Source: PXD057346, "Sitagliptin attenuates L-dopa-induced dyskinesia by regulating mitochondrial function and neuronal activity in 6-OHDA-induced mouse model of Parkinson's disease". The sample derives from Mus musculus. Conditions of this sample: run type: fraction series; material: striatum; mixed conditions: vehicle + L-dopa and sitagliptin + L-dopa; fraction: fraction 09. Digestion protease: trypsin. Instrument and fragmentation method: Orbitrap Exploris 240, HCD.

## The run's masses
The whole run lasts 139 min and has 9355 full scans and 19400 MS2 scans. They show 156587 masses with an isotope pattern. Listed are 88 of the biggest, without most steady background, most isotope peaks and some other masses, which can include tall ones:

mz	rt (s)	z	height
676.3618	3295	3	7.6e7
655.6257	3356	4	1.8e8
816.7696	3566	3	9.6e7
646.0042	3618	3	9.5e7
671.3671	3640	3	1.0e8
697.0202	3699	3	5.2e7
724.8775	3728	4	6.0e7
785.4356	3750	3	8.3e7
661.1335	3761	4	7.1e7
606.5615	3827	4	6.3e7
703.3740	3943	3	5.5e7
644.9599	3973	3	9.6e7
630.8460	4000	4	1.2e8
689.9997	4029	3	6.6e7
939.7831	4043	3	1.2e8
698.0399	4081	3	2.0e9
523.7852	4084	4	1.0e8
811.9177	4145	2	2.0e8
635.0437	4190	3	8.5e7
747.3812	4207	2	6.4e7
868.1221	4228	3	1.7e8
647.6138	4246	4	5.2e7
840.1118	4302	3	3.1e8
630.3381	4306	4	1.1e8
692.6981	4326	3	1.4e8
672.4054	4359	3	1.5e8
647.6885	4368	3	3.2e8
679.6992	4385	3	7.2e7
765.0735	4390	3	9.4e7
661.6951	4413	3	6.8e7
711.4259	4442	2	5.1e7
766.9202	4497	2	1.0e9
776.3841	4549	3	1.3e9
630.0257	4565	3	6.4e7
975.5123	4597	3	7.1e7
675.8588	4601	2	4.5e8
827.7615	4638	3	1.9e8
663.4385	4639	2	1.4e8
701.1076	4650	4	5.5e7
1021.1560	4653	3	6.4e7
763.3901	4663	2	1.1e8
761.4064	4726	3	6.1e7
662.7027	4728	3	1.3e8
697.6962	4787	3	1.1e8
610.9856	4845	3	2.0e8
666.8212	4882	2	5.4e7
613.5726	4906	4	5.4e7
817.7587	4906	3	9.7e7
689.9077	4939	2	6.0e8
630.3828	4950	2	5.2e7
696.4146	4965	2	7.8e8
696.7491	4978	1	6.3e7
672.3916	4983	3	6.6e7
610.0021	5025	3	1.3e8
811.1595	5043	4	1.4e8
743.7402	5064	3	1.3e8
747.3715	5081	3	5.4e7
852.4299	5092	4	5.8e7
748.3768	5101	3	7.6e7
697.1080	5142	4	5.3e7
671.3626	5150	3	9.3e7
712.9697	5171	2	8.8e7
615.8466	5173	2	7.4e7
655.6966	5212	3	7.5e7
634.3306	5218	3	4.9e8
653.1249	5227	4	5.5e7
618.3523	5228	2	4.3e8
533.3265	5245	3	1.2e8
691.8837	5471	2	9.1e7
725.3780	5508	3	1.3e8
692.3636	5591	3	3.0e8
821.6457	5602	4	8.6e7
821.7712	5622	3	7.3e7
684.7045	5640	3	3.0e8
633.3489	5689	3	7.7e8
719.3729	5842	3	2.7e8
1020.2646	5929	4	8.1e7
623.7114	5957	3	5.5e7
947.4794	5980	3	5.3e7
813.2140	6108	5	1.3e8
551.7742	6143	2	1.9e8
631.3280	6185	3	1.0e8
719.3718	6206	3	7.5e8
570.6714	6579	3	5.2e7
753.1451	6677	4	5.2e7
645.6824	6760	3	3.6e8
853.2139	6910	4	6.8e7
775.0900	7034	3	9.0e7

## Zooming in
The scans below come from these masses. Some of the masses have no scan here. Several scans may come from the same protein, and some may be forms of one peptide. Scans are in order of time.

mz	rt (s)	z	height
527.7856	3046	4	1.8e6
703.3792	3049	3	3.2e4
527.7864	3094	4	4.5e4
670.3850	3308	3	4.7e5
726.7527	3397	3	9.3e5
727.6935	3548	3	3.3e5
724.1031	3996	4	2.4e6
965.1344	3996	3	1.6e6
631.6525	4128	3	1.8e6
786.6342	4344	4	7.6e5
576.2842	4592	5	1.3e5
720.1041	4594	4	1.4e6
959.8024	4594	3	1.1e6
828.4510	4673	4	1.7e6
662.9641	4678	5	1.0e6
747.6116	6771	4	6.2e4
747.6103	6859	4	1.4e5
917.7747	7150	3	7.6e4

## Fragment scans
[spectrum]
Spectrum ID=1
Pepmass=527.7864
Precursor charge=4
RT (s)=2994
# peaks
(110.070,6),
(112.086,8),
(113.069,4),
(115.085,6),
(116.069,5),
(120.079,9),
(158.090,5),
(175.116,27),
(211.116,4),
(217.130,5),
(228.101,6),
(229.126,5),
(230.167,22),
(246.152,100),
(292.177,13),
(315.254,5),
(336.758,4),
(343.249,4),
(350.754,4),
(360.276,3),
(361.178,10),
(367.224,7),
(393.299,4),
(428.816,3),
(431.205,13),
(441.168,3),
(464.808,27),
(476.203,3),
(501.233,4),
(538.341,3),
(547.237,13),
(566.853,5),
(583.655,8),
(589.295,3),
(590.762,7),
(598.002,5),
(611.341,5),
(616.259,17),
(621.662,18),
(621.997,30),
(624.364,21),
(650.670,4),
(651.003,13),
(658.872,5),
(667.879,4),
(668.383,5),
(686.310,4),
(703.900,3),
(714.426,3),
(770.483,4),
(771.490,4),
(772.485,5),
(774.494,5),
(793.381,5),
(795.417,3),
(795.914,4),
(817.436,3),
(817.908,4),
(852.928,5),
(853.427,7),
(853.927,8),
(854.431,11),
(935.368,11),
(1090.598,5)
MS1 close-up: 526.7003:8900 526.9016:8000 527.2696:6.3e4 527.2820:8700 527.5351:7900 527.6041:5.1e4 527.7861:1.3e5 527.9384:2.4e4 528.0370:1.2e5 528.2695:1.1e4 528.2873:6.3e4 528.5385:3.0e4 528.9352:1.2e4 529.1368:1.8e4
Peptide matches:
1) [TMT6plex]-LK[TMT6plex]IDFGDSARADDAR: 0.99
Source protein: Guanine nucleotide-binding protein G(i) subunit alpha-1 (Gnai1, B2RSH2)
Peaks accounted for: 112.086 = imm. R-17; 120.079 = imm. F; 158.090 = y1-17; 175.116 = y1; 229.126 = y2-17; 230.167 = whole tag; 246.152 = y2; 315.254 = a1; 343.249 = b1; 350.754 = b2(2+); 361.178 = y3; 431.205 = y8(2+); 464.808 = b4(2+); 476.203 = y4; 538.341 = b5(2+); 547.237 = y5; 566.853 = b6(2+); 589.295 = y14(3+); 590.762 = y11(2+); 621.662 = b13(3+); 621.997 = b13(3+) 13C; 624.364 = b7(2+); 658.872 = b8-18(2+); 667.879 = b8(2+); 668.383 = b8(2+) 13C; 686.310 = y6-17

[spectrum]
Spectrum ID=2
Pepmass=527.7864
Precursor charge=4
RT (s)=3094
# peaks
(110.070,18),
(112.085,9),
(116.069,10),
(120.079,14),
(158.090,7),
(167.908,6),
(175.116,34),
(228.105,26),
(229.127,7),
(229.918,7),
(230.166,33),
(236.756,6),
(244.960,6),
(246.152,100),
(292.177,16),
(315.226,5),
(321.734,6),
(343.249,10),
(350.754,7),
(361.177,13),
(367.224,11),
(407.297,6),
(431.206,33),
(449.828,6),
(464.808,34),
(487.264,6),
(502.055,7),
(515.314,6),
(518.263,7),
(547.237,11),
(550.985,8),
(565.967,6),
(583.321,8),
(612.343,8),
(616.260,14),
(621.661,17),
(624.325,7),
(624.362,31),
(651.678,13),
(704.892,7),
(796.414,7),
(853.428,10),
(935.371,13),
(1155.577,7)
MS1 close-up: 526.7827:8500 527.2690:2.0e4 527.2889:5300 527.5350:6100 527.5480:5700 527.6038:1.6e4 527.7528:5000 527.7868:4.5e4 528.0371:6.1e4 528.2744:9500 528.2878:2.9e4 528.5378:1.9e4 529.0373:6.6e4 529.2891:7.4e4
Same precursor as scan 1, but 2 min later. The peaks in common include that scan's b4(2+), b7(2+), b13(3+), y1, y2, y3, y5 and y8(2+).
Peptide matches:
1) [TMT6plex]-LK[TMT6plex]IDFGDSARADDAR: 0.99
Source protein: Guanine nucleotide-binding protein G(i) subunit alpha-1 (Gnai1, B2RSH2)
Peaks accounted for: 112.085 = imm. R-17; 120.079 = imm. F; 158.090 = y1-17; 175.116 = y1; 229.127 = y2-17; 230.166 = whole tag; 246.152 = y2; 343.249 = b1; 350.754 = b2(2+); 361.177 = y3; 407.297 = b3(2+); 431.206 = y8(2+); 464.808 = b4(2+); 547.237 = y5; 583.321 = b12(3+); 621.661 = b13(3+); 624.362 = b7(2+)

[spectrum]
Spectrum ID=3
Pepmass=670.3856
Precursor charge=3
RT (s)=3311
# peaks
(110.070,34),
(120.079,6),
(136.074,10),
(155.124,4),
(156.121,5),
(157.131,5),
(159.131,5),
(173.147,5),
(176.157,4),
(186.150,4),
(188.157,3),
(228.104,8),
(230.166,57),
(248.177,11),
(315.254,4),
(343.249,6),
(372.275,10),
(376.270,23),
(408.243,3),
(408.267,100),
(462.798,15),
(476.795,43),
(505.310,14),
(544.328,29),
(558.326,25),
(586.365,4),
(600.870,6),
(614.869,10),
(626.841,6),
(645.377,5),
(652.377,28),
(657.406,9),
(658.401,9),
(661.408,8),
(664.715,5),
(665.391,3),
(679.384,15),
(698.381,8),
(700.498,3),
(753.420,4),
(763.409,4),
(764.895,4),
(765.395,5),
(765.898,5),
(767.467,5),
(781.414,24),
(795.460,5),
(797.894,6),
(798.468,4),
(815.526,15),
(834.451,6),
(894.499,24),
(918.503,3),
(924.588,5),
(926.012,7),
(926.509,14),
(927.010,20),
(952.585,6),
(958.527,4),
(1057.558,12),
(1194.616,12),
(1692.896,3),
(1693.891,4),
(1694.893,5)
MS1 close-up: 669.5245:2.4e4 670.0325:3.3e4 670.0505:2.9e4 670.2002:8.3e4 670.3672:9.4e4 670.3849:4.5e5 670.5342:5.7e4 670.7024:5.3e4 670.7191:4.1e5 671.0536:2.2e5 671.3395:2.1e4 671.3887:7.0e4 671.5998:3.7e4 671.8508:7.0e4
Peptide matches:
1) [TMT6plex]-LK[TMT6plex]DHYLEFEK[TMT6plex]: 0.99
Source protein: PH and SEC7 domain-containing protein 3 (Psd3, Q2PFD7)
Peaks accounted for: 110.070 = imm. H; 120.079 = imm. F; 136.074 = imm. Y; 230.166 = whole tag; 315.254 = a1; 343.249 = b1; 376.270 = y1; 408.267 = b3(2+); 476.795 = b4(2+); 505.310 = y2; 558.326 = b5(2+); 614.869 = b6(2+); 652.377 = y3; 679.384 = b7(2+); 700.498 = b2; 763.409 = y4-18; 781.414 = y4; 815.526 = b3; 894.499 = y5; 924.588 = a4; 952.585 = b4; 1057.558 = y6; 1194.616 = y7

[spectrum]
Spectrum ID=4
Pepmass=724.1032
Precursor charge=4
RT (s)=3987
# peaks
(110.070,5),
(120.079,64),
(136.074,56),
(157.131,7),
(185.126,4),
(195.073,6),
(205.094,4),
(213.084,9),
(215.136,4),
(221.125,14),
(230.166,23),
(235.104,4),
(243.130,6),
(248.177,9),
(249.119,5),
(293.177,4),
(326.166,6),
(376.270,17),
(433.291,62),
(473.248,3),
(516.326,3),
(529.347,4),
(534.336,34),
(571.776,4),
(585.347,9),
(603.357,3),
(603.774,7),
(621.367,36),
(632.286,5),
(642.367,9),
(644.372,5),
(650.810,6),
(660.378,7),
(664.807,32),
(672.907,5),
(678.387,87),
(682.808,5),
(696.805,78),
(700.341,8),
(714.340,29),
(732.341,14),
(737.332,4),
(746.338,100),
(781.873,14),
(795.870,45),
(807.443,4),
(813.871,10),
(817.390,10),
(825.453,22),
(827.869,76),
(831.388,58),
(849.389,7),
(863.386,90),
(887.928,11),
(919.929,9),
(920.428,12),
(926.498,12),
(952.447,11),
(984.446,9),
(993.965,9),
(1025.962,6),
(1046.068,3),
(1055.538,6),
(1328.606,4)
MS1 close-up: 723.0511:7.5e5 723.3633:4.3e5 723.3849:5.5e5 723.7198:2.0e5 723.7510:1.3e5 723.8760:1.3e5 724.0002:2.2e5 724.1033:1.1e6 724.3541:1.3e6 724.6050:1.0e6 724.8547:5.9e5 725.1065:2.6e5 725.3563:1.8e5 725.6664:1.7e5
Peptide matches:
1) [TMT6plex]-GGEATRM[Oxidation]EEGEVYAIETFGSTGK[TMT6plex]: 0.99
Source protein: Methionine aminopeptidase 2 (Metap2, O08663)
Peaks accounted for: 120.079 = imm. F; 136.074 = imm. Y; 157.131 = int AI-28; 185.126 = int AI; 205.094 = int FG; 215.136 = int IE-28; 221.125 = int TF-28; 230.166 = whole tag; 235.104 = int YA; 243.130 = int IE; 249.119 = int TF; 376.270 = y1; 433.291 = y2; 473.248 = b3; 516.326 = y3-18; 534.336 = y3; 603.357 = y4-18; 603.774 = b9(2+); 621.367 = y4; 632.286 = b10(2+); 660.378 = y5-18; 678.387 = y5; 696.805 = b11(2+); 737.332 = b12-18(2+); 746.338 = b12(2+); 807.443 = y6-18; 825.453 = y6; 827.869 = b13(2+); 863.386 = b14(2+); 919.929 = b15(2+); 920.428 = b15(2+) 13C; 926.498 = y7; 984.446 = b16(2+); 1025.962 = b17-18(2+); 1055.538 = y8; 1328.606 = b11-64

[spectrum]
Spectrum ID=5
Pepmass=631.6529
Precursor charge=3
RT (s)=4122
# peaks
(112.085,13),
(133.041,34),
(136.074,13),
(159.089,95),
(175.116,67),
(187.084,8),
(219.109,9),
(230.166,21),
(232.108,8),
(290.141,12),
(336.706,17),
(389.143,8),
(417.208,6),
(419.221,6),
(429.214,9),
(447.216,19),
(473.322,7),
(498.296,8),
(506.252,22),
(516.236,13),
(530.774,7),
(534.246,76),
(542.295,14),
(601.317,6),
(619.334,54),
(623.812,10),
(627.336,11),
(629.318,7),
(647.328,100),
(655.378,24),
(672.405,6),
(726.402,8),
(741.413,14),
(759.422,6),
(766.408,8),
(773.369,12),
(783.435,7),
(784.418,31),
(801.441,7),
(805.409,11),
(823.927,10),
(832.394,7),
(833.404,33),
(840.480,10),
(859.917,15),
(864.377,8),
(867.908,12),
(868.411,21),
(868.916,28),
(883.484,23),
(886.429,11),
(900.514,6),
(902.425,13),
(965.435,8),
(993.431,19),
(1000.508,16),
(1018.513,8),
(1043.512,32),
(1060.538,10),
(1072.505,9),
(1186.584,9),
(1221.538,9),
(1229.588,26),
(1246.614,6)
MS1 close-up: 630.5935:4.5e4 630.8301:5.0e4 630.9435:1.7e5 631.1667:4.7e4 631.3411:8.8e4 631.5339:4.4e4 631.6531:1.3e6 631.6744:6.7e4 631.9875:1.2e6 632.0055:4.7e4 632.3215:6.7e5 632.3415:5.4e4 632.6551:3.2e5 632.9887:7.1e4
Peptide matches:
1) [TMT6plex]-GC[Carbamidomethyl]SIWC[Carbamidomethyl]VELIRDR: 0.99
Source protein: Queuosine 5'-phosphate N-glycosylase/hydrolase (QNG1, G3X8U3)
Peaks accounted for: 112.085 = imm. R-17; 133.041 = imm. C(cam); 159.089 = imm. W; 175.116 = y1; 230.166 = whole tag; 290.141 = y2; 336.706 = y5(2+); 389.143 = int C[Carbamidomethyl]VE; 419.221 = a2; 429.214 = y3-17; 447.216 = b2; 498.296 = int LIRD; 506.252 = a3; 516.236 = b3-18; 530.774 = y8(2+); 534.246 = b3; 542.295 = y4-17; 619.334 = a4; 623.812 = y9(2+); 629.318 = b4-18; 647.328 = b4; 655.378 = y5-17; 672.405 = y5; 783.435 = y6-18; 784.418 = y6-17; 801.441 = y6; 805.409 = a5; 833.404 = b5; 859.917 = b12(2+); 883.484 = y7-17; 900.514 = y7; 965.435 = a6; 993.431 = b6; 1043.512 = y8-17; 1060.538 = y8; 1221.538 = b8; 1229.588 = y9-17; 1246.614 = y9

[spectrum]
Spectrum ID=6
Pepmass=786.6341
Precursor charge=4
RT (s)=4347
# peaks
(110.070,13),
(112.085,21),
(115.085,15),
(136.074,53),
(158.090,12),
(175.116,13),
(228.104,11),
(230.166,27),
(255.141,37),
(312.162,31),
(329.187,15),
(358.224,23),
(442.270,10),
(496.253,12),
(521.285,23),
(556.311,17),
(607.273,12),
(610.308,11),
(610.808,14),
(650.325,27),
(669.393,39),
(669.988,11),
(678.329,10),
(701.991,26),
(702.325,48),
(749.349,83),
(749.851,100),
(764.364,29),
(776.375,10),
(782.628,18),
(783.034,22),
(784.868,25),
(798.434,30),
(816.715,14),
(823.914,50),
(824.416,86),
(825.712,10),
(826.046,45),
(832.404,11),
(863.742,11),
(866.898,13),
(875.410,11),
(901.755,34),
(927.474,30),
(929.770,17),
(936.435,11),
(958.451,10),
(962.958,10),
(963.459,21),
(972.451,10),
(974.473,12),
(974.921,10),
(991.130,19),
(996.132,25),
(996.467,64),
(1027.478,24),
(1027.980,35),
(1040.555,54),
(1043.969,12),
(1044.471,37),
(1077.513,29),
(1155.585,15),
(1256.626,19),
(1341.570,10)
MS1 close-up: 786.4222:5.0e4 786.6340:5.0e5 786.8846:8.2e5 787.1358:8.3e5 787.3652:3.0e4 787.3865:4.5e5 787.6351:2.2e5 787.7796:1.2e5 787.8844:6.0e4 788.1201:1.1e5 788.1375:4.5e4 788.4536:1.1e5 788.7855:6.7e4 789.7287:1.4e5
Peptide matches:
1) [TMT6plex]-QYENARVEYDAYRTDLEELNLGPR: 0.99
Source protein: Arfaptin-1 (Arfip1, G5E8V9)
Peaks accounted for: 112.085 = imm. R-17; 136.074 = imm. Y; 158.090 = y1-17; 175.116 = y1; 230.166 = whole tag; 255.141 = y2-17; 312.162 = y3-17; 329.187 = y3; 358.224 = b1; 442.270 = y4; 496.253 = b6(2+); 521.285 = b2; 556.311 = y5; 610.308 = b8(2+); 610.808 = b8(2+) 13C; 650.325 = b3; 669.393 = y6; 701.991 = b15(3+); 702.325 = b15(3+) 13C; 749.349 = b10(2+); 749.851 = b10(2+) 13C; 764.364 = b4; 784.868 = b11(2+); 798.434 = y7; 823.914 = y14(2+); 824.416 = y14(2+) 13C; 825.712 = b18(3+); 927.474 = y8; 962.958 = y16(2+); 963.459 = y16(2+) 13C; 974.473 = b6-17; 1027.478 = y17(2+); 1027.980 = y17(2+) 13C; 1040.555 = y9; 1043.969 = b15-17(2+); 1155.585 = y10; 1256.626 = y11

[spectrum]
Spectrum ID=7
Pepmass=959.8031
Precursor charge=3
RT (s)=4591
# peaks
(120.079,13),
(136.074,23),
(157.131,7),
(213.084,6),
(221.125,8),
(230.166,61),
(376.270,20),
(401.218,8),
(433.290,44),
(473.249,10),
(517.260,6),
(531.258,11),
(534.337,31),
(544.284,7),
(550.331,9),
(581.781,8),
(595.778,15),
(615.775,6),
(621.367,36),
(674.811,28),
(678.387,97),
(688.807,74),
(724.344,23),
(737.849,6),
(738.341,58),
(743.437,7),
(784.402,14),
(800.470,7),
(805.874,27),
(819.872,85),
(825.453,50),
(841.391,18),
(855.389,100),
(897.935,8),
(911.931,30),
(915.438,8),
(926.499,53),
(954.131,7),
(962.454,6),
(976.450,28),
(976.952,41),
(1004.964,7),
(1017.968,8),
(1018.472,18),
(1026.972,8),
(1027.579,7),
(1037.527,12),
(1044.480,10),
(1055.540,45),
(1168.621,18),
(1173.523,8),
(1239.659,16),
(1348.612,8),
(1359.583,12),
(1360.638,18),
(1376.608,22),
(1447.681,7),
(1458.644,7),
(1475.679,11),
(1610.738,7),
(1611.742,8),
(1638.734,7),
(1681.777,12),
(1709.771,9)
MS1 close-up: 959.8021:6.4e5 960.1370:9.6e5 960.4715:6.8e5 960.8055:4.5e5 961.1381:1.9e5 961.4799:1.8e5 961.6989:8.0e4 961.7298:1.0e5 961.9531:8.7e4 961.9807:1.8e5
Against scan 4, this peptide measures about 16.00 Da lighter. Recurring here: scan 4's y1, y2, y3, y4, y5, y6, y7 and y8. Shifted by that mass, divided by the ion's charge: that scan's b9(2+) to 595.778, b11(2+) to 688.807, b12(2+) to 738.341, b13(2+) to 819.872, b14(2+) to 855.389.
Peptide matches:
1) [TMT6plex]-GGEATRMEEGEVYAIETFGSTGK[TMT6plex]: 0.99
Source protein: Methionine aminopeptidase 2 (Metap2, O08663)
Peaks accounted for: 120.079 = imm. F; 136.074 = imm. Y; 230.166 = whole tag; 376.270 = y1; 401.218 = b6(2+); 433.290 = y2; 473.249 = b3; 531.258 = b8(2+); 534.337 = y3; 544.284 = b4; 595.778 = b9(2+); 615.775 = b10-17(2+); 621.367 = y4; 678.387 = y5; 688.807 = b11(2+); 738.341 = b12(2+); 784.402 = b6-17; 819.872 = b13(2+); 825.453 = y6; 855.389 = b14(2+); 911.931 = b15(2+); 915.438 = b7-17; 926.499 = y7; 954.131 = prec-17(3+); 976.450 = b16(2+); 976.952 = b16(2+) 13C; 1017.968 = b17-18(2+); 1018.472 = b17-18(2+) 13C; 1026.972 = b17(2+); 1037.527 = y8-18; 1044.480 = b8-17; 1055.540 = y8; 1168.621 = y9; 1173.523 = b9-17; 1239.659 = y10; 1348.612 = a11; 1359.583 = b11-17; 1376.608 = b11; 1447.681 = a12; 1458.644 = b12-17; 1475.679 = b12; 1610.738 = a13; 1611.742 = a13 13C; 1638.734 = b13; 1681.777 = a14; 1709.771 = b14

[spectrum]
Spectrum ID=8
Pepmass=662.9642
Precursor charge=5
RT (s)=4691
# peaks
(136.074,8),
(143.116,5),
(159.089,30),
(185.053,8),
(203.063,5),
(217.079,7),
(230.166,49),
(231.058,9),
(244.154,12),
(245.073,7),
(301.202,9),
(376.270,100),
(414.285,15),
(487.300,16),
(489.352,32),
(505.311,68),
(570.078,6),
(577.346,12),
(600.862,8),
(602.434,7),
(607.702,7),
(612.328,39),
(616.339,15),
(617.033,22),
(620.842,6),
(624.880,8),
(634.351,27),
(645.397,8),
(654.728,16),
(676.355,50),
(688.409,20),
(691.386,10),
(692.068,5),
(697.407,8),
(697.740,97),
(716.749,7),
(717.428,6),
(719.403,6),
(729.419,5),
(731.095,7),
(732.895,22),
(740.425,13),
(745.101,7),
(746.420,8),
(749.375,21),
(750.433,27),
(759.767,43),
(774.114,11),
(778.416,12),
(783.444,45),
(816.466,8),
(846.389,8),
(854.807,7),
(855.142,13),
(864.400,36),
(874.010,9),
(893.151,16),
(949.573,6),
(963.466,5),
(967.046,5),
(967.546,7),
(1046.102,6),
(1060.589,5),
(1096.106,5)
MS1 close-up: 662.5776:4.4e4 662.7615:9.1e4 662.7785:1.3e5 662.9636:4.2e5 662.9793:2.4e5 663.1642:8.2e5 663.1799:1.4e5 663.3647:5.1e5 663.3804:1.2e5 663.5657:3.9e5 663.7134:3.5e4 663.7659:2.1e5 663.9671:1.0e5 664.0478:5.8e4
Peptide matches:
1) [TMT6plex]-ALYNSIK[TMT6plex]NEK[TMT6plex]LEWAVDDEEK[TMT6plex]: 0.99
Source protein: PH and SEC7 domain-containing protein 3 (Psd3, Q2PFD7)
Peaks accounted for: 136.074 = imm. Y; 159.089 = imm. W; 203.063 = int DD-28; 217.079 = int DE-28; 230.166 = whole tag; 231.058 = int DD; 244.154 = y2-18(2+); 245.073 = int DE; 301.202 = b1; 376.270 = y1; 414.285 = b2; 487.300 = y2-18; 505.311 = y2; 577.346 = b3; 616.339 = y3-18; 617.033 = b10(3+); 624.880 = b7(2+); 634.351 = y3; 654.728 = b11(3+); 691.386 = b4; 697.740 = b12(3+); 729.419 = int EK[TMT6plex]LE; 746.420 = b9(2+); 749.375 = y4; 759.767 = b13(3+); 778.416 = b5; 783.444 = b14(3+); 816.466 = b15(3+); 846.389 = y5-18; 854.807 = b16(3+); 855.142 = b16(3+) 13C; 864.400 = y5; 893.151 = b17(3+); 963.466 = y6; 1046.102 = b12(2+)

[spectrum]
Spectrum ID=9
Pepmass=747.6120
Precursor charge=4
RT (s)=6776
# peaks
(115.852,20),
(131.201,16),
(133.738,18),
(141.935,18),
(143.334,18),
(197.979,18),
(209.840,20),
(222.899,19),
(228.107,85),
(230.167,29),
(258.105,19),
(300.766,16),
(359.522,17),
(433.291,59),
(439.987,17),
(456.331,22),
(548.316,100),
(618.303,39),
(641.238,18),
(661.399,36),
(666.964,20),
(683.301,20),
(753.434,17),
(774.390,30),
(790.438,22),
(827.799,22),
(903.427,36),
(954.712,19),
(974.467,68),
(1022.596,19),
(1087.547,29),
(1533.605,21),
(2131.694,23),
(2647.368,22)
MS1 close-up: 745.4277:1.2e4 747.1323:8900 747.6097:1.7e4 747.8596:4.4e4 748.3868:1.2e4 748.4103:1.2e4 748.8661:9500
Peptide matches:
1) [TMT6plex]-LC[Carbamidomethyl]DVGEAIQEVM[Oxidation]ESYEVEIDGK[TMT6plex]: 0.90
Source protein: Methionine aminopeptidase 2 (Metap2, O08663)
Peaks accounted for: 230.167 = whole tag; 258.105 = int QE; 433.291 = y2; 548.316 = y3; 618.303 = b3; 661.399 = y4; 774.390 = b5; 790.438 = y5; 903.427 = b6; 974.467 = b7; 1087.547 = b8

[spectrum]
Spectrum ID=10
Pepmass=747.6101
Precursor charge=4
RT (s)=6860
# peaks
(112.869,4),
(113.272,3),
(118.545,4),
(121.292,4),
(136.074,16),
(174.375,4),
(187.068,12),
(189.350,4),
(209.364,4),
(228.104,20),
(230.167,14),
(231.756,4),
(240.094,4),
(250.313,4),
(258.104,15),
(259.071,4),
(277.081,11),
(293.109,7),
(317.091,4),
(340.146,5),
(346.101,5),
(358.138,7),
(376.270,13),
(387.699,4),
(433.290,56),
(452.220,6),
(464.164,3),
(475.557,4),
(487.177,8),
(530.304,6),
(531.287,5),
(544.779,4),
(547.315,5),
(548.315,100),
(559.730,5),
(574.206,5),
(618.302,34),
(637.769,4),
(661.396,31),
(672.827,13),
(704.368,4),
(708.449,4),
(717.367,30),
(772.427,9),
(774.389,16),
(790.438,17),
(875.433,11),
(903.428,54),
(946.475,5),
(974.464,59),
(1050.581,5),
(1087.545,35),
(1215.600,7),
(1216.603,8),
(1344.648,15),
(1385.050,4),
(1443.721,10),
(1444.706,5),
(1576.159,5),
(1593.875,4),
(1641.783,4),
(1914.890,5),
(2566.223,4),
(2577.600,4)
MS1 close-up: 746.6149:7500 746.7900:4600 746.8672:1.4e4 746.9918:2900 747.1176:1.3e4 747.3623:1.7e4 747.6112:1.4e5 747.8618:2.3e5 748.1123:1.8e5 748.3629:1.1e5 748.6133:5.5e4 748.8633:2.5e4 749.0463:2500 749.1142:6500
The same precursor as scan 9. The peaks in common include scan 9's b5, b6, b7, b8, y2, y3, y4 and y5.
Peptide matches:
1) [TMT6plex]-LC[Carbamidomethyl]DVGEAIQEVM[Oxidation]ESYEVEIDGK[TMT6plex]: 0.99
Source protein: Methionine aminopeptidase 2 (Metap2, O08663)
Peaks accounted for: 136.074 = imm. Y; 187.068 = int GE; 230.167 = whole tag; 240.094 = int QE-18; 258.104 = int QE; 259.071 = int M[Oxidation]E-18; 277.081 = int M[Oxidation]E; 293.109 = int YE; 376.270 = y1; 433.290 = y2; 530.304 = y3-18; 531.287 = y3-17; 548.315 = y3; 618.302 = b3; 661.396 = y4; 717.367 = b4; 772.427 = y5-18; 774.389 = b5; 790.438 = y5; 875.433 = a6; 903.428 = b6; 946.475 = a7; 974.464 = b7; 1087.545 = b8; 1215.600 = b9; 1216.603 = b9 13C; 1344.648 = b10; 1443.721 = b11

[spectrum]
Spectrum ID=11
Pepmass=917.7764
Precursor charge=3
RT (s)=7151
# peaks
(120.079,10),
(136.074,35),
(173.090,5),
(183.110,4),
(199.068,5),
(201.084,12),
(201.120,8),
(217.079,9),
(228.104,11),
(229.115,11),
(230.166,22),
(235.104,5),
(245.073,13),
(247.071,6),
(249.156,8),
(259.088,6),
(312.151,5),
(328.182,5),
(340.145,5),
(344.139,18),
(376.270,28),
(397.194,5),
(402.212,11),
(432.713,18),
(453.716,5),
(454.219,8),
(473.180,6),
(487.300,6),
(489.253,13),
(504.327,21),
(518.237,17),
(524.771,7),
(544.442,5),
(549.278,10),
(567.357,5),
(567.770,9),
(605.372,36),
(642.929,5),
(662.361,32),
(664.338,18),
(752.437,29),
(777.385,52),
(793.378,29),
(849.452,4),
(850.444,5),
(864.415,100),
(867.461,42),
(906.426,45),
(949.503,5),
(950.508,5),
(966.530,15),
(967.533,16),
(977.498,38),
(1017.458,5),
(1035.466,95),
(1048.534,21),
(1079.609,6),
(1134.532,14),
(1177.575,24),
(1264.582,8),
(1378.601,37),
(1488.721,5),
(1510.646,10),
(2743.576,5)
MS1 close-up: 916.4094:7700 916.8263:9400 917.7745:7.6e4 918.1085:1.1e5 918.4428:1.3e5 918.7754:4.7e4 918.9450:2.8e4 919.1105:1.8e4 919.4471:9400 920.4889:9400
Peptide matches:
1) [TMT6plex]-GDFLDEEVEDMYLVDFTQK[TMT6plex]: 0.99
Source protein: Coiled-coil domain-containing protein 174 (Ccdc174, Q3U155)
Peaks accounted for: 120.079 = imm. F; 136.074 = imm. Y; 201.120 = int LD-28; 217.079 = int DE-28; 229.115 = int LD; 230.166 = whole tag; 245.073 = int DE; 247.071 = int DM; 259.088 = int EE; 328.182 = int LVD; 344.139 = int VED; 376.270 = y1; 402.212 = b2; 473.180 = int DEEV; 487.300 = y2-17; 504.327 = y2; 549.278 = b3; 605.372 = y3; 662.361 = b4; 752.437 = y4; 777.385 = b5; 849.452 = y5-18; 850.444 = y5-17; 867.461 = y5; 906.426 = b6; 949.503 = y6-17; 950.508 = y6-17 13C; 966.530 = y6; 967.533 = y6 13C; 1017.458 = b7-18; 1035.466 = b7; 1079.609 = y7; 1134.532 = b8; 1378.601 = b10

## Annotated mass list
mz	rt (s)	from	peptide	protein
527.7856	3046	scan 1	[TMT6plex]-LK[TMT6plex]IDFGDSARADDAR	Gnai1
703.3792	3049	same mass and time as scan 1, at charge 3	[TMT6plex]-LK[TMT6plex]IDFGDSARADDAR	Gnai1
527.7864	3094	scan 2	[TMT6plex]-LK[TMT6plex]IDFGDSARADDAR	Gnai1
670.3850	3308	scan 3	[TMT6plex]-LK[TMT6plex]DHYLEFEK[TMT6plex]	Psd3
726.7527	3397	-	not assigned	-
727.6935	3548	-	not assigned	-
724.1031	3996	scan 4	[TMT6plex]-GGEATRM[Oxidation]EEGEVYAIETFGSTGK[TMT6plex]	Metap2
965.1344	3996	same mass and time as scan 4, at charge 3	[TMT6plex]-GGEATRM[Oxidation]EEGEVYAIETFGSTGK[TMT6plex]	Metap2
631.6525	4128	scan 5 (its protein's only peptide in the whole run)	[TMT6plex]-GC[Carbamidomethyl]SIWC[Carbamidomethyl]VELIRDR	QNG1 (rests on one peptide)
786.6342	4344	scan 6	[TMT6plex]-QYENARVEYDAYRTDLEELNLGPR	Arfip1
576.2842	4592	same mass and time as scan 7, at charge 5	[TMT6plex]-GGEATRMEEGEVYAIETFGSTGK[TMT6plex]	Metap2
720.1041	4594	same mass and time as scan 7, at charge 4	[TMT6plex]-GGEATRMEEGEVYAIETFGSTGK[TMT6plex]	Metap2
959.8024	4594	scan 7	[TMT6plex]-GGEATRMEEGEVYAIETFGSTGK[TMT6plex]	Metap2
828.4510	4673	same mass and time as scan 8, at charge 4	[TMT6plex]-ALYNSIK[TMT6plex]NEK[TMT6plex]LEWAVDDEEK[TMT6plex]	Psd3
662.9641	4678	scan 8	[TMT6plex]-ALYNSIK[TMT6plex]NEK[TMT6plex]LEWAVDDEEK[TMT6plex]	Psd3
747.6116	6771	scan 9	[TMT6plex]-LC[Carbamidomethyl]DVGEAIQEVM[Oxidation]ESYEVEIDGK[TMT6plex]	Metap2
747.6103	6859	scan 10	[TMT6plex]-LC[Carbamidomethyl]DVGEAIQEVM[Oxidation]ESYEVEIDGK[TMT6plex]	Metap2
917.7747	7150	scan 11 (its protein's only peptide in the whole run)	[TMT6plex]-GDFLDEEVEDMYLVDFTQK[TMT6plex]	Ccdc174 (rests on one peptide)

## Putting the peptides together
- Scans 3 and 8: 2 peptides of PH and SEC7 domain-containing protein 3 (Psd3, Q2PFD7). These scans cover residues 715-734 and 958-967 of its 1037 residues.
- Scans 4, 7, 9 and 10: 2 peptides of Methionine aminopeptidase 2 (Metap2, O08663). These scans cover residues 297-318 and 349-371 of its 478 residues.